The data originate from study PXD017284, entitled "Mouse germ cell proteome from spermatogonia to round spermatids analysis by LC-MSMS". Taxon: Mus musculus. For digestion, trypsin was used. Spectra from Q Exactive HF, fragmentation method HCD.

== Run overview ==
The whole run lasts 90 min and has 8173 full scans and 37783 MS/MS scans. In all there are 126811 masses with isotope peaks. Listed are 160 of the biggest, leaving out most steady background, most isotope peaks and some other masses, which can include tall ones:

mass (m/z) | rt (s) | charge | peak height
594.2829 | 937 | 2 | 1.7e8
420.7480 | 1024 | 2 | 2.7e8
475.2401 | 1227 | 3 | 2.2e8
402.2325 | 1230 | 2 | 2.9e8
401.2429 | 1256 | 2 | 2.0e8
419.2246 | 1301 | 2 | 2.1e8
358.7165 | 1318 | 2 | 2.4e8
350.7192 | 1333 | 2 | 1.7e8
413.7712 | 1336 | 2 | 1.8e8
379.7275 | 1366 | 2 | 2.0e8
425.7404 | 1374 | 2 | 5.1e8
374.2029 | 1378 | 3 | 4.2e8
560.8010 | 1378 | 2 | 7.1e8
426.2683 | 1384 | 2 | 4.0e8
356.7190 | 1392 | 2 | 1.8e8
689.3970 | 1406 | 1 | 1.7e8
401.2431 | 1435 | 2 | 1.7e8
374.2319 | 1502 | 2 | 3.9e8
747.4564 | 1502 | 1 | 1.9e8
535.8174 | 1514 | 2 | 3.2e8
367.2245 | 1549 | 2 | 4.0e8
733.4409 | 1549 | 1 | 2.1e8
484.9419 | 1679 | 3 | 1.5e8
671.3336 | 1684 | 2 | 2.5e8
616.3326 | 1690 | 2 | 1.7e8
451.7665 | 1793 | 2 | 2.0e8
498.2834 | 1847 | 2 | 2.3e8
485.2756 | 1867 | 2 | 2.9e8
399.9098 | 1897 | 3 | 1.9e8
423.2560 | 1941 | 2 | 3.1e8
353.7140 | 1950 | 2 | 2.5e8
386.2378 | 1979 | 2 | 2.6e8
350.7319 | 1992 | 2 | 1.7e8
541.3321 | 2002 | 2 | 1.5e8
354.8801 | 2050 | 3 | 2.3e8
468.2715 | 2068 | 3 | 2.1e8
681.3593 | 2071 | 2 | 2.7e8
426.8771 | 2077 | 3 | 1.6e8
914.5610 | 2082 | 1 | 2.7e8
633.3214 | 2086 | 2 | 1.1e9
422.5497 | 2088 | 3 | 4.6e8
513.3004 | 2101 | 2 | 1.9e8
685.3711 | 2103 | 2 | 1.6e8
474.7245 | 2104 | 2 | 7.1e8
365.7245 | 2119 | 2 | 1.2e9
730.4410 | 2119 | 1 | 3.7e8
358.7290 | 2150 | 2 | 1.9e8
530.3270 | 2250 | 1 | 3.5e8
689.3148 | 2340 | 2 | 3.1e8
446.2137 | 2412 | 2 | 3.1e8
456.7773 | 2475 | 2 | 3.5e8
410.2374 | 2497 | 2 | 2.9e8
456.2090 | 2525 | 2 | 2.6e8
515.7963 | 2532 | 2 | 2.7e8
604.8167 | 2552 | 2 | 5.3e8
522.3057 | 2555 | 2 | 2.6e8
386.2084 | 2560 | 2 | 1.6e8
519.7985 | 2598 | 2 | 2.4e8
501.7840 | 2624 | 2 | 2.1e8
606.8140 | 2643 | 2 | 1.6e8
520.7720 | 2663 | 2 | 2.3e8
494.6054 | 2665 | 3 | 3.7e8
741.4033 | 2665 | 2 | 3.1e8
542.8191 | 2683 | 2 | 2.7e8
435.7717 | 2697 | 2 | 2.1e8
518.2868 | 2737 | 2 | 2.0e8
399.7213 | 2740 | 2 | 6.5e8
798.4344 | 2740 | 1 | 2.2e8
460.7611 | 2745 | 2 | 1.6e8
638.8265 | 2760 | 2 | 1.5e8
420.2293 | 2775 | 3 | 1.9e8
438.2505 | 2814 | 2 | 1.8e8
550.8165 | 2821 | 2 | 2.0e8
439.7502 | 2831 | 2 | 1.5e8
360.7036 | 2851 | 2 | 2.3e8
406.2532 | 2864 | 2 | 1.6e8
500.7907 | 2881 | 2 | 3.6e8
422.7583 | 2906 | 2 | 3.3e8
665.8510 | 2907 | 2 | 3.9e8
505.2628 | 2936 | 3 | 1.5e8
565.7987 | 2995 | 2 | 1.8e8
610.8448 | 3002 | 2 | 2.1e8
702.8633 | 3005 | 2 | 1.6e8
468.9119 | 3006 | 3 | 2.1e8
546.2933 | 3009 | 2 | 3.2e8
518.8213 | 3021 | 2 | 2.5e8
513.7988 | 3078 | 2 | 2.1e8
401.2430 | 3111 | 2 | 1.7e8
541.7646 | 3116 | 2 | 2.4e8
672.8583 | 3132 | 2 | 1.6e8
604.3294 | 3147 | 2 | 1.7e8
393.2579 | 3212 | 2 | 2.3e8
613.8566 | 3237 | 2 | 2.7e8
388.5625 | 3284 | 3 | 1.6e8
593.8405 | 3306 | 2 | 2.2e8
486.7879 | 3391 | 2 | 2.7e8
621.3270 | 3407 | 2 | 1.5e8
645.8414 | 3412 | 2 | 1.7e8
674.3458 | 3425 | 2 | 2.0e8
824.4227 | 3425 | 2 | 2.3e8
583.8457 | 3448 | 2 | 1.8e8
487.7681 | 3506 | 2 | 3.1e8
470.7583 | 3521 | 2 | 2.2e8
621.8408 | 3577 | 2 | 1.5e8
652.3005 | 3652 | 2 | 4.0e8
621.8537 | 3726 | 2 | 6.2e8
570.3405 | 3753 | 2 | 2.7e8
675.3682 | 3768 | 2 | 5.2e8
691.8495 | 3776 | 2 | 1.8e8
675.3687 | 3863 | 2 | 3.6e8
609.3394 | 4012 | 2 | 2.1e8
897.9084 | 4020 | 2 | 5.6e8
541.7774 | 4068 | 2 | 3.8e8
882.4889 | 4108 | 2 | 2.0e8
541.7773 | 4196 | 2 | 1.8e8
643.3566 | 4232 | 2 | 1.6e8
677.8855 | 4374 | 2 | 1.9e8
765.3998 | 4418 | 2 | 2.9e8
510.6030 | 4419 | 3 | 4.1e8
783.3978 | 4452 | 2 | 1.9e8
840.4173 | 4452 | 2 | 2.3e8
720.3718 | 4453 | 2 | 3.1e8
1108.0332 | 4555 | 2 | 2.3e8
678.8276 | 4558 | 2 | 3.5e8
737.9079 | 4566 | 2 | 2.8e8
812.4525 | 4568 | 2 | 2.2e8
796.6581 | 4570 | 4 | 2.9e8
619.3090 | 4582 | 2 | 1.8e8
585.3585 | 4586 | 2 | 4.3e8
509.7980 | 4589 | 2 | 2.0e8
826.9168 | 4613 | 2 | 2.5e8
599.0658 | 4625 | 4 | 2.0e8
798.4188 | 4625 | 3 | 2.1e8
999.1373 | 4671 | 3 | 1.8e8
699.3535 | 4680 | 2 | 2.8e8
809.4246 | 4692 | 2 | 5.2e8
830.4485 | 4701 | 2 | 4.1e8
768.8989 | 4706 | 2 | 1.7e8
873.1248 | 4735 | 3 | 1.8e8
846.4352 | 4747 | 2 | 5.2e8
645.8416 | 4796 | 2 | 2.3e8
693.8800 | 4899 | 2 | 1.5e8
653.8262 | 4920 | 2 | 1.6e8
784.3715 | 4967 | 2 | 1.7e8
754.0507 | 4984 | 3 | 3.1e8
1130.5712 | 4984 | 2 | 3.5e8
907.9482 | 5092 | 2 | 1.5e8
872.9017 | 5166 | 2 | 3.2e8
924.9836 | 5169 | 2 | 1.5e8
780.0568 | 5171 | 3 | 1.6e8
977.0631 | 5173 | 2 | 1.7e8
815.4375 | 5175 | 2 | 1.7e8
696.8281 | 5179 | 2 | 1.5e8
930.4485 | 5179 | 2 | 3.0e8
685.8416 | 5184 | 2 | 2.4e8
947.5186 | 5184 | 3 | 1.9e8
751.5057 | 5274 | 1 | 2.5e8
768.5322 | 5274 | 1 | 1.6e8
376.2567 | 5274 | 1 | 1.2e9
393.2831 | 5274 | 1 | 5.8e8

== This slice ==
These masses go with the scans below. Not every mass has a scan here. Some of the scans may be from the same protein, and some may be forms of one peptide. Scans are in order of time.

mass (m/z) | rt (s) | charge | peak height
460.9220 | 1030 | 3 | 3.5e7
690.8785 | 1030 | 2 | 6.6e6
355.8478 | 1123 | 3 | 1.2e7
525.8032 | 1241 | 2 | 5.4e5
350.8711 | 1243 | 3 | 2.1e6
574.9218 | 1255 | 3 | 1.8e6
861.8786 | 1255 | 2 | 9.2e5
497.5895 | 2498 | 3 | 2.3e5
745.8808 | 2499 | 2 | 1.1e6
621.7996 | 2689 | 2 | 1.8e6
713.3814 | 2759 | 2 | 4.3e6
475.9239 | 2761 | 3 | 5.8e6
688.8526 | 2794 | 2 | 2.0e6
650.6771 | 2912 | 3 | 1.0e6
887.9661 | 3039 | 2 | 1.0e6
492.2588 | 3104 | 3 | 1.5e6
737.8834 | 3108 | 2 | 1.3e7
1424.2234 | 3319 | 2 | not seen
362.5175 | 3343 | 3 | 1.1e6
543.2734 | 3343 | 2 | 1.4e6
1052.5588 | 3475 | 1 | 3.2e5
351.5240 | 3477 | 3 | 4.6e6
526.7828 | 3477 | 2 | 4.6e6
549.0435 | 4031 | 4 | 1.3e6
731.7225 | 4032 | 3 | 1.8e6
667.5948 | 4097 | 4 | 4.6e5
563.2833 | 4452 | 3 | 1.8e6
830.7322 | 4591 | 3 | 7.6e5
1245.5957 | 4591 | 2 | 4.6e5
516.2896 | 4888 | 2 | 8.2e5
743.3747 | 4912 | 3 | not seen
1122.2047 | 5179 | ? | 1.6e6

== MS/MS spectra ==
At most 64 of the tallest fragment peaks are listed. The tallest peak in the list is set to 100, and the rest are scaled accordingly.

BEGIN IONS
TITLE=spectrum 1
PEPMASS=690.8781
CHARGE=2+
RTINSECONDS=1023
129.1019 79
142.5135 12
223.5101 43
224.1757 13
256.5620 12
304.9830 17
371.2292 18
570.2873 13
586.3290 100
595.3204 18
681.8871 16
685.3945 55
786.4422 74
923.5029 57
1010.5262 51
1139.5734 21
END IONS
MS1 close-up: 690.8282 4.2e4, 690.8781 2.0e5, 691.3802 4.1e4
Assigned peaks:
- y5, 586.3290
- y6, 685.3945
- y7, 786.4422
- y8, 923.5029
- y9, 1010.5262
- y10, 1139.5734
- y10²⁺, 570.2873
- b3, 371.2292
- b5, 595.3204
- b2-H2O, 224.1757
- precursor-H2O²⁺, 681.8871
Best hit: KLESHTVPVQSR
ID confidence: 99%
Source protein: DNA (cytosine-5)-methyltransferase 1 (Dnmt1, P13864)

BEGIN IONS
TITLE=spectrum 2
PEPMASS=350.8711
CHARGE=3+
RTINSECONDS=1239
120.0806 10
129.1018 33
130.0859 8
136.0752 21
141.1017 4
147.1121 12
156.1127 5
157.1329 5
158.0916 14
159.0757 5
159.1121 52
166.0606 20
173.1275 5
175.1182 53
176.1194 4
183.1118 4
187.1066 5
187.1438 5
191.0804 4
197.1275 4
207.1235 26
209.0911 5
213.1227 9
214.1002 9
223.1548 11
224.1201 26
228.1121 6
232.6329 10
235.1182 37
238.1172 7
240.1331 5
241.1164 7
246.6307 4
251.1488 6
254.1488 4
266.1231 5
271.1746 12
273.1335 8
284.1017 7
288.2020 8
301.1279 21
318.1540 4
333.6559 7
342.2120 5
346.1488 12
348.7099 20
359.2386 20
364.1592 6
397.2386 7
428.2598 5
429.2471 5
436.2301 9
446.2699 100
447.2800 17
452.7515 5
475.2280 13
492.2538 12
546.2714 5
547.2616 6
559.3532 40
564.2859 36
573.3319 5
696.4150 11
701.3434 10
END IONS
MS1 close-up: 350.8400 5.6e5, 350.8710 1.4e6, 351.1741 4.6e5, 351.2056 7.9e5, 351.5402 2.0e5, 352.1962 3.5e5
Assigned peaks:
- y1, 175.1182
- y2, 288.2020
- y3, 359.2386
- y4, 446.2699
- y5, 559.3532
- y6, 696.4150
- y6²⁺, 348.7099
- y7²⁺, 397.2386
- b4, 492.2538
- b4²⁺, 246.6307
- y1-NH3, 158.0916
- y2-NH3, 271.1746
- y3-NH3, 342.2120
- y4-H2O, 428.2598
- y4-NH3, 429.2471
- y8-H2O²⁺, 452.7515
- b2-H2O, 240.1331
- b2-NH3, 241.1164
- b4-NH3, 475.2280
- b4-NH3²⁺, 238.1172
- internal SA, 159.0757
- internal PH-CO, 207.1235
- internal HI-CO, 223.1548
- internal PH, 235.1182
- internal HI, 251.1488
- internal EPH-H2O, 346.1488
- internal EPH, 364.1592
- y1 M+1, 176.1194
Best hit: KEPHISALR
ID confidence: 99%
Source protein: Prolyl 3-hydroxylase OGFOD1 (Ogfod1, Q3U0K8)

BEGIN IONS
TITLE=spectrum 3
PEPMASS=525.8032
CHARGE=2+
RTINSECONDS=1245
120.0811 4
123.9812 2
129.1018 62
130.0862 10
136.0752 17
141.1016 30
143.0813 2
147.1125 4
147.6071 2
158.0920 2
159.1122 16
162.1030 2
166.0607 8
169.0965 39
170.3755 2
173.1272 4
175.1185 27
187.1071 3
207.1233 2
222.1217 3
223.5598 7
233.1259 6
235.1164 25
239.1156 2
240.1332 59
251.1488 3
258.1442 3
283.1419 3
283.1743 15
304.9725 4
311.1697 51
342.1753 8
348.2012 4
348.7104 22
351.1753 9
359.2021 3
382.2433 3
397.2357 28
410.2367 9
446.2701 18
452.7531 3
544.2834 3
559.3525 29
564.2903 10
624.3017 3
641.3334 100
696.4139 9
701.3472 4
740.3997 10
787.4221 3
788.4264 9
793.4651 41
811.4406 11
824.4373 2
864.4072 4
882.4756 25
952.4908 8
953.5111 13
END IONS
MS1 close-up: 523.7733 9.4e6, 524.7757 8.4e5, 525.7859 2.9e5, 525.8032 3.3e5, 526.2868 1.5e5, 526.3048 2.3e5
Same neutral mass as scan 2, at another charge and at about the same time. Shared peaks include scan 2's y1, y4, y5, y6, y6²⁺ and y7²⁺.
Assigned peaks:
- y1, 175.1185
- y4, 446.2701
- y5, 559.3525
- y6, 696.4139
- y6²⁺, 348.7104
- y7, 793.4651
- y7²⁺, 397.2357
- b2, 258.1442
- y1-NH3, 158.0920
- y8-H2O²⁺, 452.7531
- b2-H2O, 240.1332
- internal PHI, 348.2012
Best hit: KEPHISALR
ID confidence: 99%
Source protein: Prolyl 3-hydroxylase OGFOD1 (Ogfod1, Q3U0K8)

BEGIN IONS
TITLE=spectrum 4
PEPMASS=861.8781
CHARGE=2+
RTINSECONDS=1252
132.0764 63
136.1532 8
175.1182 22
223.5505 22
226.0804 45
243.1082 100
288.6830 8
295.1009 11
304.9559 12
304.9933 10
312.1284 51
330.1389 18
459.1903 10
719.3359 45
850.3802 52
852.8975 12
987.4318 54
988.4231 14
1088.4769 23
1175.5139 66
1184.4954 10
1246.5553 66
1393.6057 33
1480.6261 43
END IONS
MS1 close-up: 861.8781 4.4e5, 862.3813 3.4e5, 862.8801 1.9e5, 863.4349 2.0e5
Assigned peaks:
- y1, 175.1182
- y6, 719.3359
- y7, 850.3802
- y8, 987.4318
- y9, 1088.4769
- y10, 1175.5139
- y11, 1246.5553
- y12, 1393.6057
- y13, 1480.6261
- b2, 243.1082
- b3, 330.1389
- b2-NH3, 226.0804
- b3-H2O, 312.1284
- b4-H2O, 459.1903
Best hit: NQSFASTHMNQQSSR
ID confidence: 99%
Source protein: Kinesin-like protein KIF20A (Kif20a, P97329)

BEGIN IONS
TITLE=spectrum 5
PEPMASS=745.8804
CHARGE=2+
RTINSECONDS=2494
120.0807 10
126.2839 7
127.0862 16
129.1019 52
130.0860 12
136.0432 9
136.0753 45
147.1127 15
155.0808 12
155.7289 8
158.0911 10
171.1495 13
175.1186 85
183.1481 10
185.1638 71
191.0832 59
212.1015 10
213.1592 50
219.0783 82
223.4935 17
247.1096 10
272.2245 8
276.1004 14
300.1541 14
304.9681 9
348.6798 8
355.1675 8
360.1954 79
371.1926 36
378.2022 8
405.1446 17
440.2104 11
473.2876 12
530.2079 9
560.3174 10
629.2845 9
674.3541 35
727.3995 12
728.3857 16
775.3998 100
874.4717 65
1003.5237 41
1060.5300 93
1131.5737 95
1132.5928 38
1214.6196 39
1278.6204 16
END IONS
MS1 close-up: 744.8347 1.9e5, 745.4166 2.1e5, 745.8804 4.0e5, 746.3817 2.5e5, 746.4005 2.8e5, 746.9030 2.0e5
Assigned peaks:
- y1, 175.1186
- y4, 473.2876
- y5, 560.3174
- y6, 674.3541
- y7, 775.3998
- y8, 874.4717
- y9, 1003.5237
- y10, 1060.5300
- y12, 1278.6204
- b2, 213.1592
- b3, 360.1954
- b11, 1131.5737
- y1-NH3, 158.0911
- y12-CH4SO, 1214.6196
- a2, 185.1638
- internal M(+15.99)A-CO, 191.0832
- internal M(+15.99)A, 219.0783
- internal VM(+15.99), 247.1096
- internal M(+15.99)AG, 276.1004
- internal M(+15.99)AGE, 405.1446
Best hit: LVM(+15.99)AGEVTNSLGQR
ID confidence: 99%
Source protein: DNA (cytosine-5)-methyltransferase 1 (Dnmt1, P13864)

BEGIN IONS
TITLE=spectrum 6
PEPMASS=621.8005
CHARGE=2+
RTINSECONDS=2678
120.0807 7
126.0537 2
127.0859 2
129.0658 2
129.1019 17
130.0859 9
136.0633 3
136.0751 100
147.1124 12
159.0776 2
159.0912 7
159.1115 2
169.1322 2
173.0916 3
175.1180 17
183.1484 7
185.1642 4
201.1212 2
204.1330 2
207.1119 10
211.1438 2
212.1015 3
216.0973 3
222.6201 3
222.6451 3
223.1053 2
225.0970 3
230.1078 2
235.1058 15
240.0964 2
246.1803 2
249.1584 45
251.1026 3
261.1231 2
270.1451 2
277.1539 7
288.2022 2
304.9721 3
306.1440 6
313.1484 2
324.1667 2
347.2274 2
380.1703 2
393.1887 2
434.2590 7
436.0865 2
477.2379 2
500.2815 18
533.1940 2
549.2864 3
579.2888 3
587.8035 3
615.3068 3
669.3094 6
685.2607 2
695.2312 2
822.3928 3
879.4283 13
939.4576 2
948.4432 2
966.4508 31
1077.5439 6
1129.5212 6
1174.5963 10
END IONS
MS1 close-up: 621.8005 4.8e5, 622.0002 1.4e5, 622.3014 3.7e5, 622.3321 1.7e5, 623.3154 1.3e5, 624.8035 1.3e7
Assigned peaks:
- y1, 147.1124
- y2, 246.1803
- y3, 347.2274
- y4, 434.2590
- y5, 549.2864
- y7, 822.3928
- y9, 966.4508
- y10, 1129.5212
- b2, 277.1539
- y1-H2O, 129.1019
- y1-NH3, 130.0859
- y9-H2O, 948.4432
- a2, 249.1584
- internal TV, 201.1212
- internal YS-CO, 223.1053
- internal YS, 251.1026
- Imm-Y, 136.0751
- Imm-W, 159.0912
Best hit: LYSGSWDSTVK
ID confidence: 99%
Source protein: Protein FAN (Nsmaf, O35242)

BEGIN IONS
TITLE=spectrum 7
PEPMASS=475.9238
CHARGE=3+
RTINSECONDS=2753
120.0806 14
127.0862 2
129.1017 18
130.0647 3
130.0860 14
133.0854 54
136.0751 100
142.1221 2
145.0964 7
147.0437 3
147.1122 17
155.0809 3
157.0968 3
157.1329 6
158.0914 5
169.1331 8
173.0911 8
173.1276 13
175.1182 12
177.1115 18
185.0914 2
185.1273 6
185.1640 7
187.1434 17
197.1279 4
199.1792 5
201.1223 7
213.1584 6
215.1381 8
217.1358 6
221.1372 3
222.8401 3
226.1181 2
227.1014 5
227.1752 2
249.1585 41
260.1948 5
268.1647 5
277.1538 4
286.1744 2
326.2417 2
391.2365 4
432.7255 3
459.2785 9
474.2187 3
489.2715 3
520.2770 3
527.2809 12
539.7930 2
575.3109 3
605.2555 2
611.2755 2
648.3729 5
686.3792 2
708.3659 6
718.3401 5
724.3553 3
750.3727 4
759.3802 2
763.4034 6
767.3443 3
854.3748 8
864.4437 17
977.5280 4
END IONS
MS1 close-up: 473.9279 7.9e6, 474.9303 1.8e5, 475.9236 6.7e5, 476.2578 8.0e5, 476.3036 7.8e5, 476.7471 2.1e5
Assigned peaks:
- y1, 147.1122
- y2, 260.1948
- y3, 391.2365
- y4, 520.2770
- y5, 648.3729
- y6, 763.4034
- y7, 864.4437
- y7²⁺, 432.7255
- y8, 977.5280
- y8²⁺, 489.2715
- y9²⁺, 539.7930
- y10²⁺, 575.3109
- b2, 277.1538
- y1-H2O, 129.1017
- y1-NH3, 130.0860
- a2, 249.1585
- internal AT-CO, 145.0964
- internal AT-H2O, 155.0809
- internal IA-CO, 157.1329
- internal AT, 173.0911
- internal IA, 185.1273
- internal TI-CO, 187.1434
- internal TI-H2O, 197.1279
- internal TI, 215.1381
- internal IAT-H2O, 268.1647
- internal IAT, 286.1744
- internal TDKE, 474.2187
- Imm-Y, 136.0751
Best hit: YIATITDKEMLK
ID confidence: 99%
Source protein: Ankyrin repeat domain-containing protein 17 (Ankrd17, Q99NH0)

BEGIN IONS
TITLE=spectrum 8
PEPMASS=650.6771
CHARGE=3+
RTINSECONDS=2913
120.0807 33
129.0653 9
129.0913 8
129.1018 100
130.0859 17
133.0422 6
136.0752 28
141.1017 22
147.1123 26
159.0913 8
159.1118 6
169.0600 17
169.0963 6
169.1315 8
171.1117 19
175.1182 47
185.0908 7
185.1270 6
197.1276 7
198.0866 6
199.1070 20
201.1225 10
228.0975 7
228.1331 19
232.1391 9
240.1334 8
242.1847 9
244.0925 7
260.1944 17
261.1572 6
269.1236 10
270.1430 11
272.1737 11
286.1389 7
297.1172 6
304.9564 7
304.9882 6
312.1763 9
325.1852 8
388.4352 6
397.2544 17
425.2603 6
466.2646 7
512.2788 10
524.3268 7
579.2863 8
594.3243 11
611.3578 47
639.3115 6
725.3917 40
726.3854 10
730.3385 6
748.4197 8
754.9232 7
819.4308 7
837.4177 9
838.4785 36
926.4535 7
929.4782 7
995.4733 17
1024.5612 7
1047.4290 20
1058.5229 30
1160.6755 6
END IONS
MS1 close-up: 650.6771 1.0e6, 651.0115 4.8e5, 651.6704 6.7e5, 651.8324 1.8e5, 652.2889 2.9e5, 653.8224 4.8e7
Assigned peaks:
- y1, 147.1123
- y2, 260.1944
- y3, 397.2544
- y4, 512.2788
- y5, 611.3578
- y6, 725.3917
- y7, 838.4785
- y9, 1024.5612
- b2, 199.1070
- b3, 270.1430
- b5, 466.2646
- b6, 594.3243
- b10, 926.4535
- y1-H2O, 129.1018
- y1-NH3, 130.0859
- y2-H2O, 242.1847
- b9-H2O, 837.4177
- b11-H2O, 995.4733
- a2, 171.1117
- internal PVQ, 325.1852
Best hit: TPAPVQSSSASVLNVN(+0.98)HIK
ID confidence: 95%
Source protein: Ankyrin repeat domain-containing protein 17 (Ankrd17, Q99NH0)

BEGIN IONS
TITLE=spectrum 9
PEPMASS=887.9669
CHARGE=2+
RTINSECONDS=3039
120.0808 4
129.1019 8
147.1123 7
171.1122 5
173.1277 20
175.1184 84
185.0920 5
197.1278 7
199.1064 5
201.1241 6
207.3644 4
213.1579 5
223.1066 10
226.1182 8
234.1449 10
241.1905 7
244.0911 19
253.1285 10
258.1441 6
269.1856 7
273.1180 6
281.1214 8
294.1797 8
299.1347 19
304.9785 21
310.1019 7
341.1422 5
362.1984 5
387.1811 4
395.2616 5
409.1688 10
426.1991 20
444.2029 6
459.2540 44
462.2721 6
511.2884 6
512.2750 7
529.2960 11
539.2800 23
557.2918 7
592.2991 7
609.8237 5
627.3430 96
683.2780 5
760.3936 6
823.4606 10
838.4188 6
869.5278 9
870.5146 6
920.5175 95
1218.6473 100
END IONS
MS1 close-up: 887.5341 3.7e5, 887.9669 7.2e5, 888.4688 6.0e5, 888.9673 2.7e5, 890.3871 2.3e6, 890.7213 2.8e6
Assigned peaks:
- y1, 147.1123
- y2, 234.1449
- y3, 362.1984
- y4, 459.2540
- y6, 627.3430
- y8, 823.4606
- y9, 920.5175
- y12, 1218.6473
- y12²⁺, 609.8237
- b2, 201.1241
- b3, 258.1441
- b4, 387.1811
- b5, 444.2029
- b6, 557.2918
- y1-H2O, 129.1019
- y5-H2O, 512.2750
- b5-H2O, 426.1991
- b6-H2O, 539.2800
- a2, 173.1277
- a6, 529.2960
- internal LG, 171.1122
- internal PS, 185.0920
- internal PV, 197.1278
- internal PQ, 226.1182
- internal GEG, 244.0911
- internal PSN-H2O, 281.1214
- internal PPV, 294.1797
- internal PSN, 299.1347
- internal PPVPA, 462.2721
Best hit: SLGEGLPSNPPVPAPQSK
ID confidence: 99%
Source protein: SH3 domain-containing protein 19 (Sh3d19, Q91X43)

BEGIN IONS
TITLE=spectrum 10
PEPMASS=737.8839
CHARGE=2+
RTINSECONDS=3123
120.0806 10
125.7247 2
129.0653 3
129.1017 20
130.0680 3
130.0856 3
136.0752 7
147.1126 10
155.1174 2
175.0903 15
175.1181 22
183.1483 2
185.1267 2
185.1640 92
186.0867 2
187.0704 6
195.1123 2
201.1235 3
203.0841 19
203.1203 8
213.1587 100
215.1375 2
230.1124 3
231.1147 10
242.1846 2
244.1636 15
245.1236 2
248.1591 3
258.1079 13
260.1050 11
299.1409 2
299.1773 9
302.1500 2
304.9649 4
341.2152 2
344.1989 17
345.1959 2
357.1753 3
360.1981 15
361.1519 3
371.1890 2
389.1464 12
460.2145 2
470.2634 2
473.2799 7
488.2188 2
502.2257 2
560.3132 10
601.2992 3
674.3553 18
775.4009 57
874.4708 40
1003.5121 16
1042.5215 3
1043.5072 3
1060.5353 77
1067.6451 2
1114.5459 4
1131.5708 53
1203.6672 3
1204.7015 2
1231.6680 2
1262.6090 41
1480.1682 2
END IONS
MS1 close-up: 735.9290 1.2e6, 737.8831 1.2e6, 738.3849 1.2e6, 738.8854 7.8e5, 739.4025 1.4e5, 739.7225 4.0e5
Relative to scan 5, this peptide measures about 15.99 Da lighter. Shared peaks include scan 5's y1, y4, y5, y6, y7, y8, y9 and y10. Shifted by that mass: scan 5's b3 to 344.1989, y12 to 1262.6090.
Assigned peaks:
- y1, 175.1181
- y3, 360.1981
- y4, 473.2799
- y5, 560.3132
- y6, 674.3553
- y7, 775.4009
- y8, 874.4708
- y9, 1003.5121
- y10, 1060.5353
- y11, 1131.5708
- y12, 1262.6090
- b2, 213.1587
- b3, 344.1989
- b6, 601.2992
- y10-H2O, 1042.5215
- y10-NH3, 1043.5072
- y11-NH3, 1114.5459
- a2, 185.1640
- internal AG, 129.0653
- internal MA-CO, 175.0903
- internal GQ, 186.0867
- internal GE, 187.0704
- internal VT, 201.1235
- internal MA, 203.0841
- internal VM-CO, 203.1203
- internal VM, 231.1147
- internal AGE, 258.1079
- internal MAG, 260.1050
- internal VMA, 302.1500
- internal AGEV, 357.1753
- internal MAGE, 389.1464
Best hit: LVMAGEVTNSLGQR
ID confidence: 99%
Source protein: DNA (cytosine-5)-methyltransferase 1 (Dnmt1, P13864)

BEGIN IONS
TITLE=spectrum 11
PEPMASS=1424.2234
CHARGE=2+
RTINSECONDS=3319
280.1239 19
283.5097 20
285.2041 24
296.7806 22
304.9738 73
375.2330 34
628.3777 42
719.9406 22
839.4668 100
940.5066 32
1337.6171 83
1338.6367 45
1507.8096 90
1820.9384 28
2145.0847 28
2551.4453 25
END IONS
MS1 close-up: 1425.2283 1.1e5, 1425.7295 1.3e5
Assigned peaks:
- y3, 375.2330
- y6, 628.3777
- y8, 839.4668
- y9, 940.5066
- y14, 1507.8096
- y17, 1820.9384
- y20, 2145.0847
Best hit: TGTVTQDPVQANQPLTQQTPNPGVSLR
ID confidence: 60%
Source protein: Katanin p80 WD40 repeat-containing subunit B1 (Katnb1, Q8BG40), if the peptide is right

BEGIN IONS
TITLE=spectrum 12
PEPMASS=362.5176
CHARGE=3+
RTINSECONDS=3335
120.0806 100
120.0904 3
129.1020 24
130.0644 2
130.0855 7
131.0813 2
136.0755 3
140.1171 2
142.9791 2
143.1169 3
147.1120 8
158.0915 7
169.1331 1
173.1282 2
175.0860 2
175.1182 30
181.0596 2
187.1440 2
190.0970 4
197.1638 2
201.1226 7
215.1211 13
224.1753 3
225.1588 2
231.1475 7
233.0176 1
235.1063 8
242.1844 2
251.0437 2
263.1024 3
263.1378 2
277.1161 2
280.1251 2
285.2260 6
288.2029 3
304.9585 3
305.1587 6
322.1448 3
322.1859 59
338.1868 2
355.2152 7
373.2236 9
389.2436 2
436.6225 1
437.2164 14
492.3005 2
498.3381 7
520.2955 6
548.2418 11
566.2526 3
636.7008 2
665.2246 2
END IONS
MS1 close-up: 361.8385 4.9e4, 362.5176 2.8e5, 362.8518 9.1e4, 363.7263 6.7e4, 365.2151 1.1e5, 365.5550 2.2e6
Assigned peaks:
- y1, 175.1182
- y2, 322.1859
- y3, 437.2164
- y4, 566.2526
- b2, 242.1844
- b3, 373.2236
- b4, 520.2955
- y1-NH3, 158.0915
- y2-NH3, 305.1587
- y4-H2O, 548.2418
- b2-H2O, 224.1753
- b2-NH3, 225.1588
- b3-H2O, 355.2152
- a4, 492.3005
- internal DF-CO, 235.1063
- internal DF, 263.1024
- internal FE, 277.1161
- Imm-F, 120.0806
Best hit: KLMFEDFR
ID confidence: 99%
Source protein: Prolyl 3-hydroxylase OGFOD1 (Ogfod1, Q3U0K8)

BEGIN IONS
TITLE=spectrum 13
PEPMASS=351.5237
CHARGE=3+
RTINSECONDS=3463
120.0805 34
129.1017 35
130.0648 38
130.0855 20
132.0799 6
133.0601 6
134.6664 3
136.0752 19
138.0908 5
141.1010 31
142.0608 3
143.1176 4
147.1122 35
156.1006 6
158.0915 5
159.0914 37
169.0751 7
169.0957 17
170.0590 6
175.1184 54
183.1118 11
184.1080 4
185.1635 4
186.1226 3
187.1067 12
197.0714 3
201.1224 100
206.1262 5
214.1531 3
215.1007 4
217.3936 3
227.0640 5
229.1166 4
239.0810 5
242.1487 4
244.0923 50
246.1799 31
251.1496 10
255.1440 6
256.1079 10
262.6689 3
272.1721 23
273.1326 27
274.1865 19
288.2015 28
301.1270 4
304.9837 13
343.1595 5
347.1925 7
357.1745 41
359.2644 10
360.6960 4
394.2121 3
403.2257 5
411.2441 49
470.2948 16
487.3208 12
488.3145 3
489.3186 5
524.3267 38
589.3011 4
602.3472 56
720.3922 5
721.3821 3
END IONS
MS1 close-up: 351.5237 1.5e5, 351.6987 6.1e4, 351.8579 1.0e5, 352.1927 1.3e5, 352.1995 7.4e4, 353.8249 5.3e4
Assigned peaks:
- y1, 175.1184
- y2, 274.1865
- y3, 411.2441
- y3²⁺, 206.1262
- y4, 524.3267
- y4²⁺, 262.6689
- b2, 229.1166
- b3, 343.1595
- y1-NH3, 158.0915
- y5-NH3²⁺, 347.1925
- a2, 201.1224
- Imm-W, 159.0914
Best hit: DLNWIHVR
ID confidence: 99%
Source protein: Kinesin-like protein KIF20A (Kif20a, P97329)

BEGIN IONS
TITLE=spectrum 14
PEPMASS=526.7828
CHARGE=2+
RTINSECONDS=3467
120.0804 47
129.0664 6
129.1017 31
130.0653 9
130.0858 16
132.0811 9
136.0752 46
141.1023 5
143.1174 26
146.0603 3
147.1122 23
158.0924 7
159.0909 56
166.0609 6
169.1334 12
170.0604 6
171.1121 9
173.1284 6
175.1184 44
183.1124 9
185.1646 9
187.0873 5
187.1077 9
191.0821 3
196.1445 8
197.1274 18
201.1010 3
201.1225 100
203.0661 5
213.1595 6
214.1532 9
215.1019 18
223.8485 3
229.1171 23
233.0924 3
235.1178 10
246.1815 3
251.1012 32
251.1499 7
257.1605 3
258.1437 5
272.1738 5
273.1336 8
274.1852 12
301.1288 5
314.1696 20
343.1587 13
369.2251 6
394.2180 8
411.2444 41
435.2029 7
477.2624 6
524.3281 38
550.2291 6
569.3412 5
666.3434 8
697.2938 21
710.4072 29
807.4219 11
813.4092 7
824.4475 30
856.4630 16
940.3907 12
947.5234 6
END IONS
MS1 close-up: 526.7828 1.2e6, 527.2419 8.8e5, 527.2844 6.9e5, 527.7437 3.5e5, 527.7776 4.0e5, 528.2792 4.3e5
The same neutral mass as scan 13, in a different charge state and at about the same time. Shared peaks include scan 13's b2, b3, y1, y2, y3 and y4.
Assigned peaks:
- y1, 175.1184
- y2, 274.1852
- y3, 411.2444
- y4, 524.3281
- y5, 710.4072
- y6, 824.4475
- b2, 229.1171
- b3, 343.1587
- y1-NH3, 158.0924
- y2-NH3, 257.1605
- y3-NH3, 394.2180
- y6-NH3, 807.4219
- a2, 201.1225
- internal IH, 251.1499
- internal NW-CO, 273.1336
- internal NW, 301.1288
- Imm-W, 159.0909
Best hit: DLNWIHVR
ID confidence: 99%
Source protein: Kinesin-like protein KIF20A (Kif20a, P97329)
Likely interfering peptide: LGWFDC(+57.02)QK [z=2] - y1 147.1122, b2 171.1121, y3 435.2029, y4 550.2291, y5 697.2938, y7 940.3907

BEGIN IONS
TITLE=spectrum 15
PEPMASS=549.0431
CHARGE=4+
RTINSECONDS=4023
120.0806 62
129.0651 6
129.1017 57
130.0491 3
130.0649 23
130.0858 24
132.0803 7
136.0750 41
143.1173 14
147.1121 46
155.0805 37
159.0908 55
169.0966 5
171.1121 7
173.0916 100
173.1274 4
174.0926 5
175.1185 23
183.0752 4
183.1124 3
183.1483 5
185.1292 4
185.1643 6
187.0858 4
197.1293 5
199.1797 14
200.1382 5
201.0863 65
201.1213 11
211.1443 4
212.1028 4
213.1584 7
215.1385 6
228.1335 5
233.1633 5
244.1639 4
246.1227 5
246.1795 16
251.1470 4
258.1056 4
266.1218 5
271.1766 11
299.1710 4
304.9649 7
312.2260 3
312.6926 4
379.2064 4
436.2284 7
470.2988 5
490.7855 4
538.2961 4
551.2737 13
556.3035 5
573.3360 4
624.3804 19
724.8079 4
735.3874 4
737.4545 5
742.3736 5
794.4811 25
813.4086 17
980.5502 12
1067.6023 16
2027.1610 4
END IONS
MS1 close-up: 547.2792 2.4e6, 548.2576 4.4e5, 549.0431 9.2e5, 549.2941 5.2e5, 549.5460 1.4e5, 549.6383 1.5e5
Assigned peaks:
- y1, 147.1121
- y2, 246.1795
- y4²⁺, 244.1639
- y5, 624.3804
- y5²⁺, 312.6926
- y6, 737.4545
- y7, 794.4811
- y8, 980.5502
- y8²⁺, 490.7855
- y9, 1067.6023
- b2, 201.0863
- y1-H2O, 129.1017
- y1-NH3, 130.0858
- y4-NH3, 470.2988
- b2-H2O, 183.0752
- a2, 173.0916
- internal AG, 129.0651
- internal GL-CO, 143.1173
- internal GL, 171.1121
- internal LS-CO, 173.1274
- internal LS-H2O, 183.1124
- internal IV-CO, 185.1643
- internal LS, 201.1213
- internal IV, 213.1584
- internal GGL, 228.1335
- internal LH, 251.1470
- internal EQ, 258.1056
- internal HQ, 266.1218
- internal AGGL, 299.1710
- internal LHQ, 379.2064
- internal GLHQ, 436.2284
- Imm-W, 159.0908
- a2 M+1, 174.0926
Best hit: AEAGGLKEQELSWGLHQIVK
ID confidence: 90%
Source protein: N-terminal kinase-like protein (Scyl1, Q9EQC5)

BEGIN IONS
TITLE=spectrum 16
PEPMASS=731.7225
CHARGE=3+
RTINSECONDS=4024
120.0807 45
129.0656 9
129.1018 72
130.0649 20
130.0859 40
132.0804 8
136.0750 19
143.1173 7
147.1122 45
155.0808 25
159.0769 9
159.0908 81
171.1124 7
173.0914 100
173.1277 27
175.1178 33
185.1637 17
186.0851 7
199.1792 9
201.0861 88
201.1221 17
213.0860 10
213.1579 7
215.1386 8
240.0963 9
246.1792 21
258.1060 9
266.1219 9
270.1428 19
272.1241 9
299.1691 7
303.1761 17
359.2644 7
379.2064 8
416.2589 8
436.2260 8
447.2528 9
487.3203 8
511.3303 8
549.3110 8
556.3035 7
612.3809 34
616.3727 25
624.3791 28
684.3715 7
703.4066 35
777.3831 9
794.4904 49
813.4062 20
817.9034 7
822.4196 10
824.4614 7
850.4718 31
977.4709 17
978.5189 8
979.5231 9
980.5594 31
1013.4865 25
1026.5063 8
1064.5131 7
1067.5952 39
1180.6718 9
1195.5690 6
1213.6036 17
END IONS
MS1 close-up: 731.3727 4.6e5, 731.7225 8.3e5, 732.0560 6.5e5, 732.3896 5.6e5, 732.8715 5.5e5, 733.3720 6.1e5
Same neutral mass as scan 15, in a different charge state and at about the same time. The peaks in common include scan 15's b2, y1, y2, y5, y7, y8 and y9.
Assigned peaks:
- y1, 147.1122
- y2, 246.1792
- y3, 359.2644
- y4, 487.3203
- y5, 624.3791
- y7, 794.4904
- y8, 980.5594
- y9, 1067.5952
- y10, 1180.6718
- b2, 201.0861
- b3, 272.1241
- b10, 1013.4865
- b12, 1213.6036
- y1-H2O, 129.1018
- y1-NH3, 130.0859
- a2, 173.0914
- internal AG, 129.0656
- internal GL-CO, 143.1173
- internal GL, 171.1124
- internal LS-CO, 173.1277
- internal IV-CO, 185.1637
- internal AGG, 186.0851
- internal LS, 201.1221
- internal IV, 213.1579
- internal EQ-H2O, 240.0963
- internal EQ, 258.1060
- internal HQ, 266.1219
- internal AGGL, 299.1691
- internal LHQ, 379.2064
- internal GLHQ, 436.2260
- Imm-W, 159.0908
Best hit: AEAGGLKEQELSWGLHQIVK
ID confidence: 99%
Source protein: N-terminal kinase-like protein (Scyl1, Q9EQC5)

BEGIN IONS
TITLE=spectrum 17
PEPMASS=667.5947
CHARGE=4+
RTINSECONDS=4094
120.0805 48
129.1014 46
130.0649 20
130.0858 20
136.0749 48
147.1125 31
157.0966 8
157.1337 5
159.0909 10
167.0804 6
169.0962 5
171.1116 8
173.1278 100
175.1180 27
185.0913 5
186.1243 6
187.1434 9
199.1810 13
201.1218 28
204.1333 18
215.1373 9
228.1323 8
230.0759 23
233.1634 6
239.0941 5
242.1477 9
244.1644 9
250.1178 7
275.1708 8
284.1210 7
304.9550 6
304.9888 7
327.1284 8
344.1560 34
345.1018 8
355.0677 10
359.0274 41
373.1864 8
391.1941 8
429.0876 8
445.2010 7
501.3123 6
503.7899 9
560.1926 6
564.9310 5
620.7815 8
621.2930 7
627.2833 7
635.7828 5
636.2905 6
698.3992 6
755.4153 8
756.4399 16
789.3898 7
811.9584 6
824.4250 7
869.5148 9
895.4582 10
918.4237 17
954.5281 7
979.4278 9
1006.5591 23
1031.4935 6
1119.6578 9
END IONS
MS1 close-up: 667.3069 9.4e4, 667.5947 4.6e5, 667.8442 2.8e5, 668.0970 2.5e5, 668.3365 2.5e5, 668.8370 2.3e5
Assigned peaks:
- y1, 147.1125
- y6, 756.4399
- y7, 869.5148
- y8, 1006.5591
- y8²⁺, 503.7899
- y9, 1119.6578
- y11²⁺, 698.3992
- y12²⁺, 755.4153
- y13²⁺, 811.9584
- y16²⁺, 954.5281
- b2, 201.1218
- y1-H2O, 129.1014
- y1-NH3, 130.0858
- a2, 173.1278
- internal NDD, 345.1018
- internal LNY, 391.1941
- Imm-Y, 136.0749
Best hit: TVNDDQSPSTLNYLIHLQERPVK
ID confidence: 90%
Source protein: Phosphatidylinositol-4-phosphate 3-kinase catalytic subunit type 2 beta (Pik3c2b, E9QAN8)

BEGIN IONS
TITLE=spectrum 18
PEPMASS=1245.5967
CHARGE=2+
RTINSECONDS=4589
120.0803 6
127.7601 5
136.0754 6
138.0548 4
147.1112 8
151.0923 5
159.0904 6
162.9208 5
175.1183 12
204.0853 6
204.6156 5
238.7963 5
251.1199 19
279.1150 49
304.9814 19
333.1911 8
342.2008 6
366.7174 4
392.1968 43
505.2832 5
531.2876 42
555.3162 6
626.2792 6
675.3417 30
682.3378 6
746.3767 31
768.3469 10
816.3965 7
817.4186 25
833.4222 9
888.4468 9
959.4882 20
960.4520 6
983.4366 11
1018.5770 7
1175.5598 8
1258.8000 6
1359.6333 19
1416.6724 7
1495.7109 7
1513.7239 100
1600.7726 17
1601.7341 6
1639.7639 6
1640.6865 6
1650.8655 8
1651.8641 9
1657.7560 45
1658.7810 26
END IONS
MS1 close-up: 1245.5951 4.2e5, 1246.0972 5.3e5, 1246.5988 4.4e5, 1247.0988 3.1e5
Assigned peaks:
- y1, 147.1112
- y2, 333.1911
- y4, 531.2876
- y6, 675.3417
- y7, 746.3767
- y8, 817.4186
- y9, 888.4468
- y10, 959.4882
- y12, 1175.5598
- y14, 1359.6333
- y15, 1416.6724
- y16, 1513.7239
- y17, 1600.7726
- y18, 1657.7560
- b2, 279.1150
- b3, 392.1968
- b4, 505.2832
- b7, 833.4222
- y16-H2O, 1495.7109
- y18-H2O, 1639.7639
- b7-NH3, 816.3965
- b9-NH3, 960.4520
- a2, 251.1199
- internal LLD, 342.2008
- Imm-F, 120.0803
- Imm-W, 159.0904
Best hit: FMLLDNVGSPGPSSEAAAAGSPTWK
ID confidence: 99%
Source protein: Meiotic recombination protein REC114 (Rec114, Q9CWH4)

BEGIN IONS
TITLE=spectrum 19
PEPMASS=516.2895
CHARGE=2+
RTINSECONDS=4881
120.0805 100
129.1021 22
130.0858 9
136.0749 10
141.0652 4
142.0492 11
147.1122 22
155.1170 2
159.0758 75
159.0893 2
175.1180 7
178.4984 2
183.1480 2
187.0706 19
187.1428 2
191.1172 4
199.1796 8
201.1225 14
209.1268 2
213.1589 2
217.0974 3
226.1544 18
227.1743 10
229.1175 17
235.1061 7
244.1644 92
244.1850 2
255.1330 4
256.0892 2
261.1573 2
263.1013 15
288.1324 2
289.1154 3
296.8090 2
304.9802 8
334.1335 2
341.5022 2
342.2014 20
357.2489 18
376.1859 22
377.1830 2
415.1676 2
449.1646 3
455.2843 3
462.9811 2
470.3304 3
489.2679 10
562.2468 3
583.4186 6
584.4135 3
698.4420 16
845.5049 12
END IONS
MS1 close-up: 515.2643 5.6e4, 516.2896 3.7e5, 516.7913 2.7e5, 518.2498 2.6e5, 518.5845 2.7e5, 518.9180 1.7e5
Assigned peaks:
- y1, 147.1122
- y2, 244.1644
- y3, 357.2489
- y4, 470.3304
- y5, 583.4186
- y6, 698.4420
- y7, 845.5049
- b2, 187.0706
- b3, 334.1335
- b4, 449.1646
- b5, 562.2468
- y1-H2O, 129.1021
- y1-NH3, 130.0858
- y2-H2O, 226.1544
- a2, 159.0758
- internal LL-CO, 199.1796
- internal DL-CO, 201.1225
- internal LL, 227.1743
- internal DL, 229.1175
- internal FD-CO, 235.1061
- internal FD, 263.1013
- internal DLL, 342.2014
- internal FDL, 376.1859
- internal DLLL, 455.2843
- internal FDLL, 489.2679
- Imm-F, 120.0805
Best hit: N(+0.98)AFDLLLPK
ID confidence: 99%
Source protein: Adenylosuccinate lyase (Adsl, P54822)

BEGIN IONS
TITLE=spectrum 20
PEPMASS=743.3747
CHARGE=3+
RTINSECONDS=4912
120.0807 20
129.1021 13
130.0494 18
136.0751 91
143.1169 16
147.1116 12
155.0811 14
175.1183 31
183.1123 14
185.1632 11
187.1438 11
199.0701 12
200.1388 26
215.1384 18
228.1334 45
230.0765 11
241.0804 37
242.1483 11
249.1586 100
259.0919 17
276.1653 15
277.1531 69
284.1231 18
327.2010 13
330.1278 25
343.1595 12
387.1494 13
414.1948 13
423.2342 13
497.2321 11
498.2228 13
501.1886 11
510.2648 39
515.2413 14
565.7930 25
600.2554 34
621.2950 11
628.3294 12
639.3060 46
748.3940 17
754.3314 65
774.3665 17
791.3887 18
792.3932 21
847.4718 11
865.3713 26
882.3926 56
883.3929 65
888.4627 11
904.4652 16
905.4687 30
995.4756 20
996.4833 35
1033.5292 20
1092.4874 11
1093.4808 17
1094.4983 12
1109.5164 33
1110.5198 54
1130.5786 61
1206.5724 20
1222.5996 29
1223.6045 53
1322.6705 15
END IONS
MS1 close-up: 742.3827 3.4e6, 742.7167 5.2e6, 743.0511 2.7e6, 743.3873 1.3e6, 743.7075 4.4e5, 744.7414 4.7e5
Assigned peaks:
- y1, 147.1116
- y6, 748.3940
- y7, 847.4718
- y9, 1033.5292
- y10, 1130.5786
- y10²⁺, 565.7930
- b1, 130.0494
- b2, 259.0919
- b3, 330.1278
- b4, 387.1494
- b5, 501.1886
- b6, 600.2554
- y1-H2O, 129.1021
- b2-H2O, 241.0804
Best hit: (+42.01)-SEAGNVASGLGLPGEVSQWSLK
ID confidence: 99%
Source protein: Meiotic recombination protein REC114 (Rec114, Q9CWH4)

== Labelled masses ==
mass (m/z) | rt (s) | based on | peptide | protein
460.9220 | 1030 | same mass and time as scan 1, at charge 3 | KLESHTVPVQSR | Dnmt1
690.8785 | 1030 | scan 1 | KLESHTVPVQSR | Dnmt1
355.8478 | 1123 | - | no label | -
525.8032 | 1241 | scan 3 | KEPHISALR | Ogfod1
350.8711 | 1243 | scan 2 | KEPHISALR | Ogfod1
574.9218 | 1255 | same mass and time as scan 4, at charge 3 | NQSFASTHMNQQSSR | Kif20a
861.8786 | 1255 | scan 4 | NQSFASTHMNQQSSR | Kif20a
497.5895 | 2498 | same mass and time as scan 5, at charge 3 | LVM(+15.99)AGEVTNSLGQR | Dnmt1
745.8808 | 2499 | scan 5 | LVM(+15.99)AGEVTNSLGQR | Dnmt1
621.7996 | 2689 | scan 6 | LYSGSWDSTVK | Nsmaf
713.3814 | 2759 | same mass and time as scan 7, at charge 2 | YIATITDKEMLK | Ankrd17
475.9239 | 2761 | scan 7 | YIATITDKEMLK | Ankrd17
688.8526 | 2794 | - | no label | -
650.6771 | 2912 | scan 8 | TPAPVQSSSASVLNVN(+0.98)HIK | Ankrd17
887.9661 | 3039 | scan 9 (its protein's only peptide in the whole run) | SLGEGLPSNPPVPAPQSK | Sh3d19 (rests on one peptide)
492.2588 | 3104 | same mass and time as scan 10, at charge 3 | LVMAGEVTNSLGQR | Dnmt1
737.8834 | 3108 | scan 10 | LVMAGEVTNSLGQR | Dnmt1
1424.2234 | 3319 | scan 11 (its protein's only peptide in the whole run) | TGTVTQDPVQANQPLTQQTPNPGVSLR (uncertain) | Katnb1, if the peptide is right (rests on one peptide)
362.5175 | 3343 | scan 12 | KLMFEDFR | Ogfod1
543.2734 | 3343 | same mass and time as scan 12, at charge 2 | KLMFEDFR | Ogfod1
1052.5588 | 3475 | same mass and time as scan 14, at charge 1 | DLNWIHVR | Kif20a
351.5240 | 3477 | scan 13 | DLNWIHVR | Kif20a
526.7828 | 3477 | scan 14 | DLNWIHVR | Kif20a
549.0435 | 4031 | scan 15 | AEAGGLKEQELSWGLHQIVK | Scyl1
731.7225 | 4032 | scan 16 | AEAGGLKEQELSWGLHQIVK | Scyl1
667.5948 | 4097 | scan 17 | TVNDDQSPSTLNYLIHLQERPVK | Pik3c2b
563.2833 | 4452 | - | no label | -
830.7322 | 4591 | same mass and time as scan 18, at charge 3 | FMLLDNVGSPGPSSEAAAAGSPTWK | Rec114
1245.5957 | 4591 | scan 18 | FMLLDNVGSPGPSSEAAAAGSPTWK | Rec114
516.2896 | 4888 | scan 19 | N(+0.98)AFDLLLPK | Adsl
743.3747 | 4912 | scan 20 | (+42.01)-SEAGNVASGLGLPGEVSQWSLK | Rec114
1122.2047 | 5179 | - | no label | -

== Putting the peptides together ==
- Scans 1, 5 and 10: 2 peptides of DNA (cytosine-5)-methyltransferase 1 (Dnmt1, P13864). These scans cover residues 328-339 and 1200-1213 of its 1620 residues.
- Scans 2, 3 and 12: 2 peptides of Prolyl 3-hydroxylase OGFOD1 (Ogfod1, Q3U0K8). These scans cover residues 108-124 of its 545 residues.
- Scans 4, 13 and 14: 2 peptides of Kinesin-like protein KIF20A (Kif20a, P97329). These scans cover residues 342-349 and 364-378 of its 887 residues.
- Scans 7 and 8: 2 peptides of Ankyrin repeat domain-containing protein 17 (Ankrd17, Q99NH0). These scans cover residues 1417-1428 and 2186-2204 of its 2603 residues.
- Scans 18 and 20: 2 peptides of Meiotic recombination protein REC114 (Rec114, Q9CWH4). These scans cover residues 2-23 and 28-52 of its 259 residues.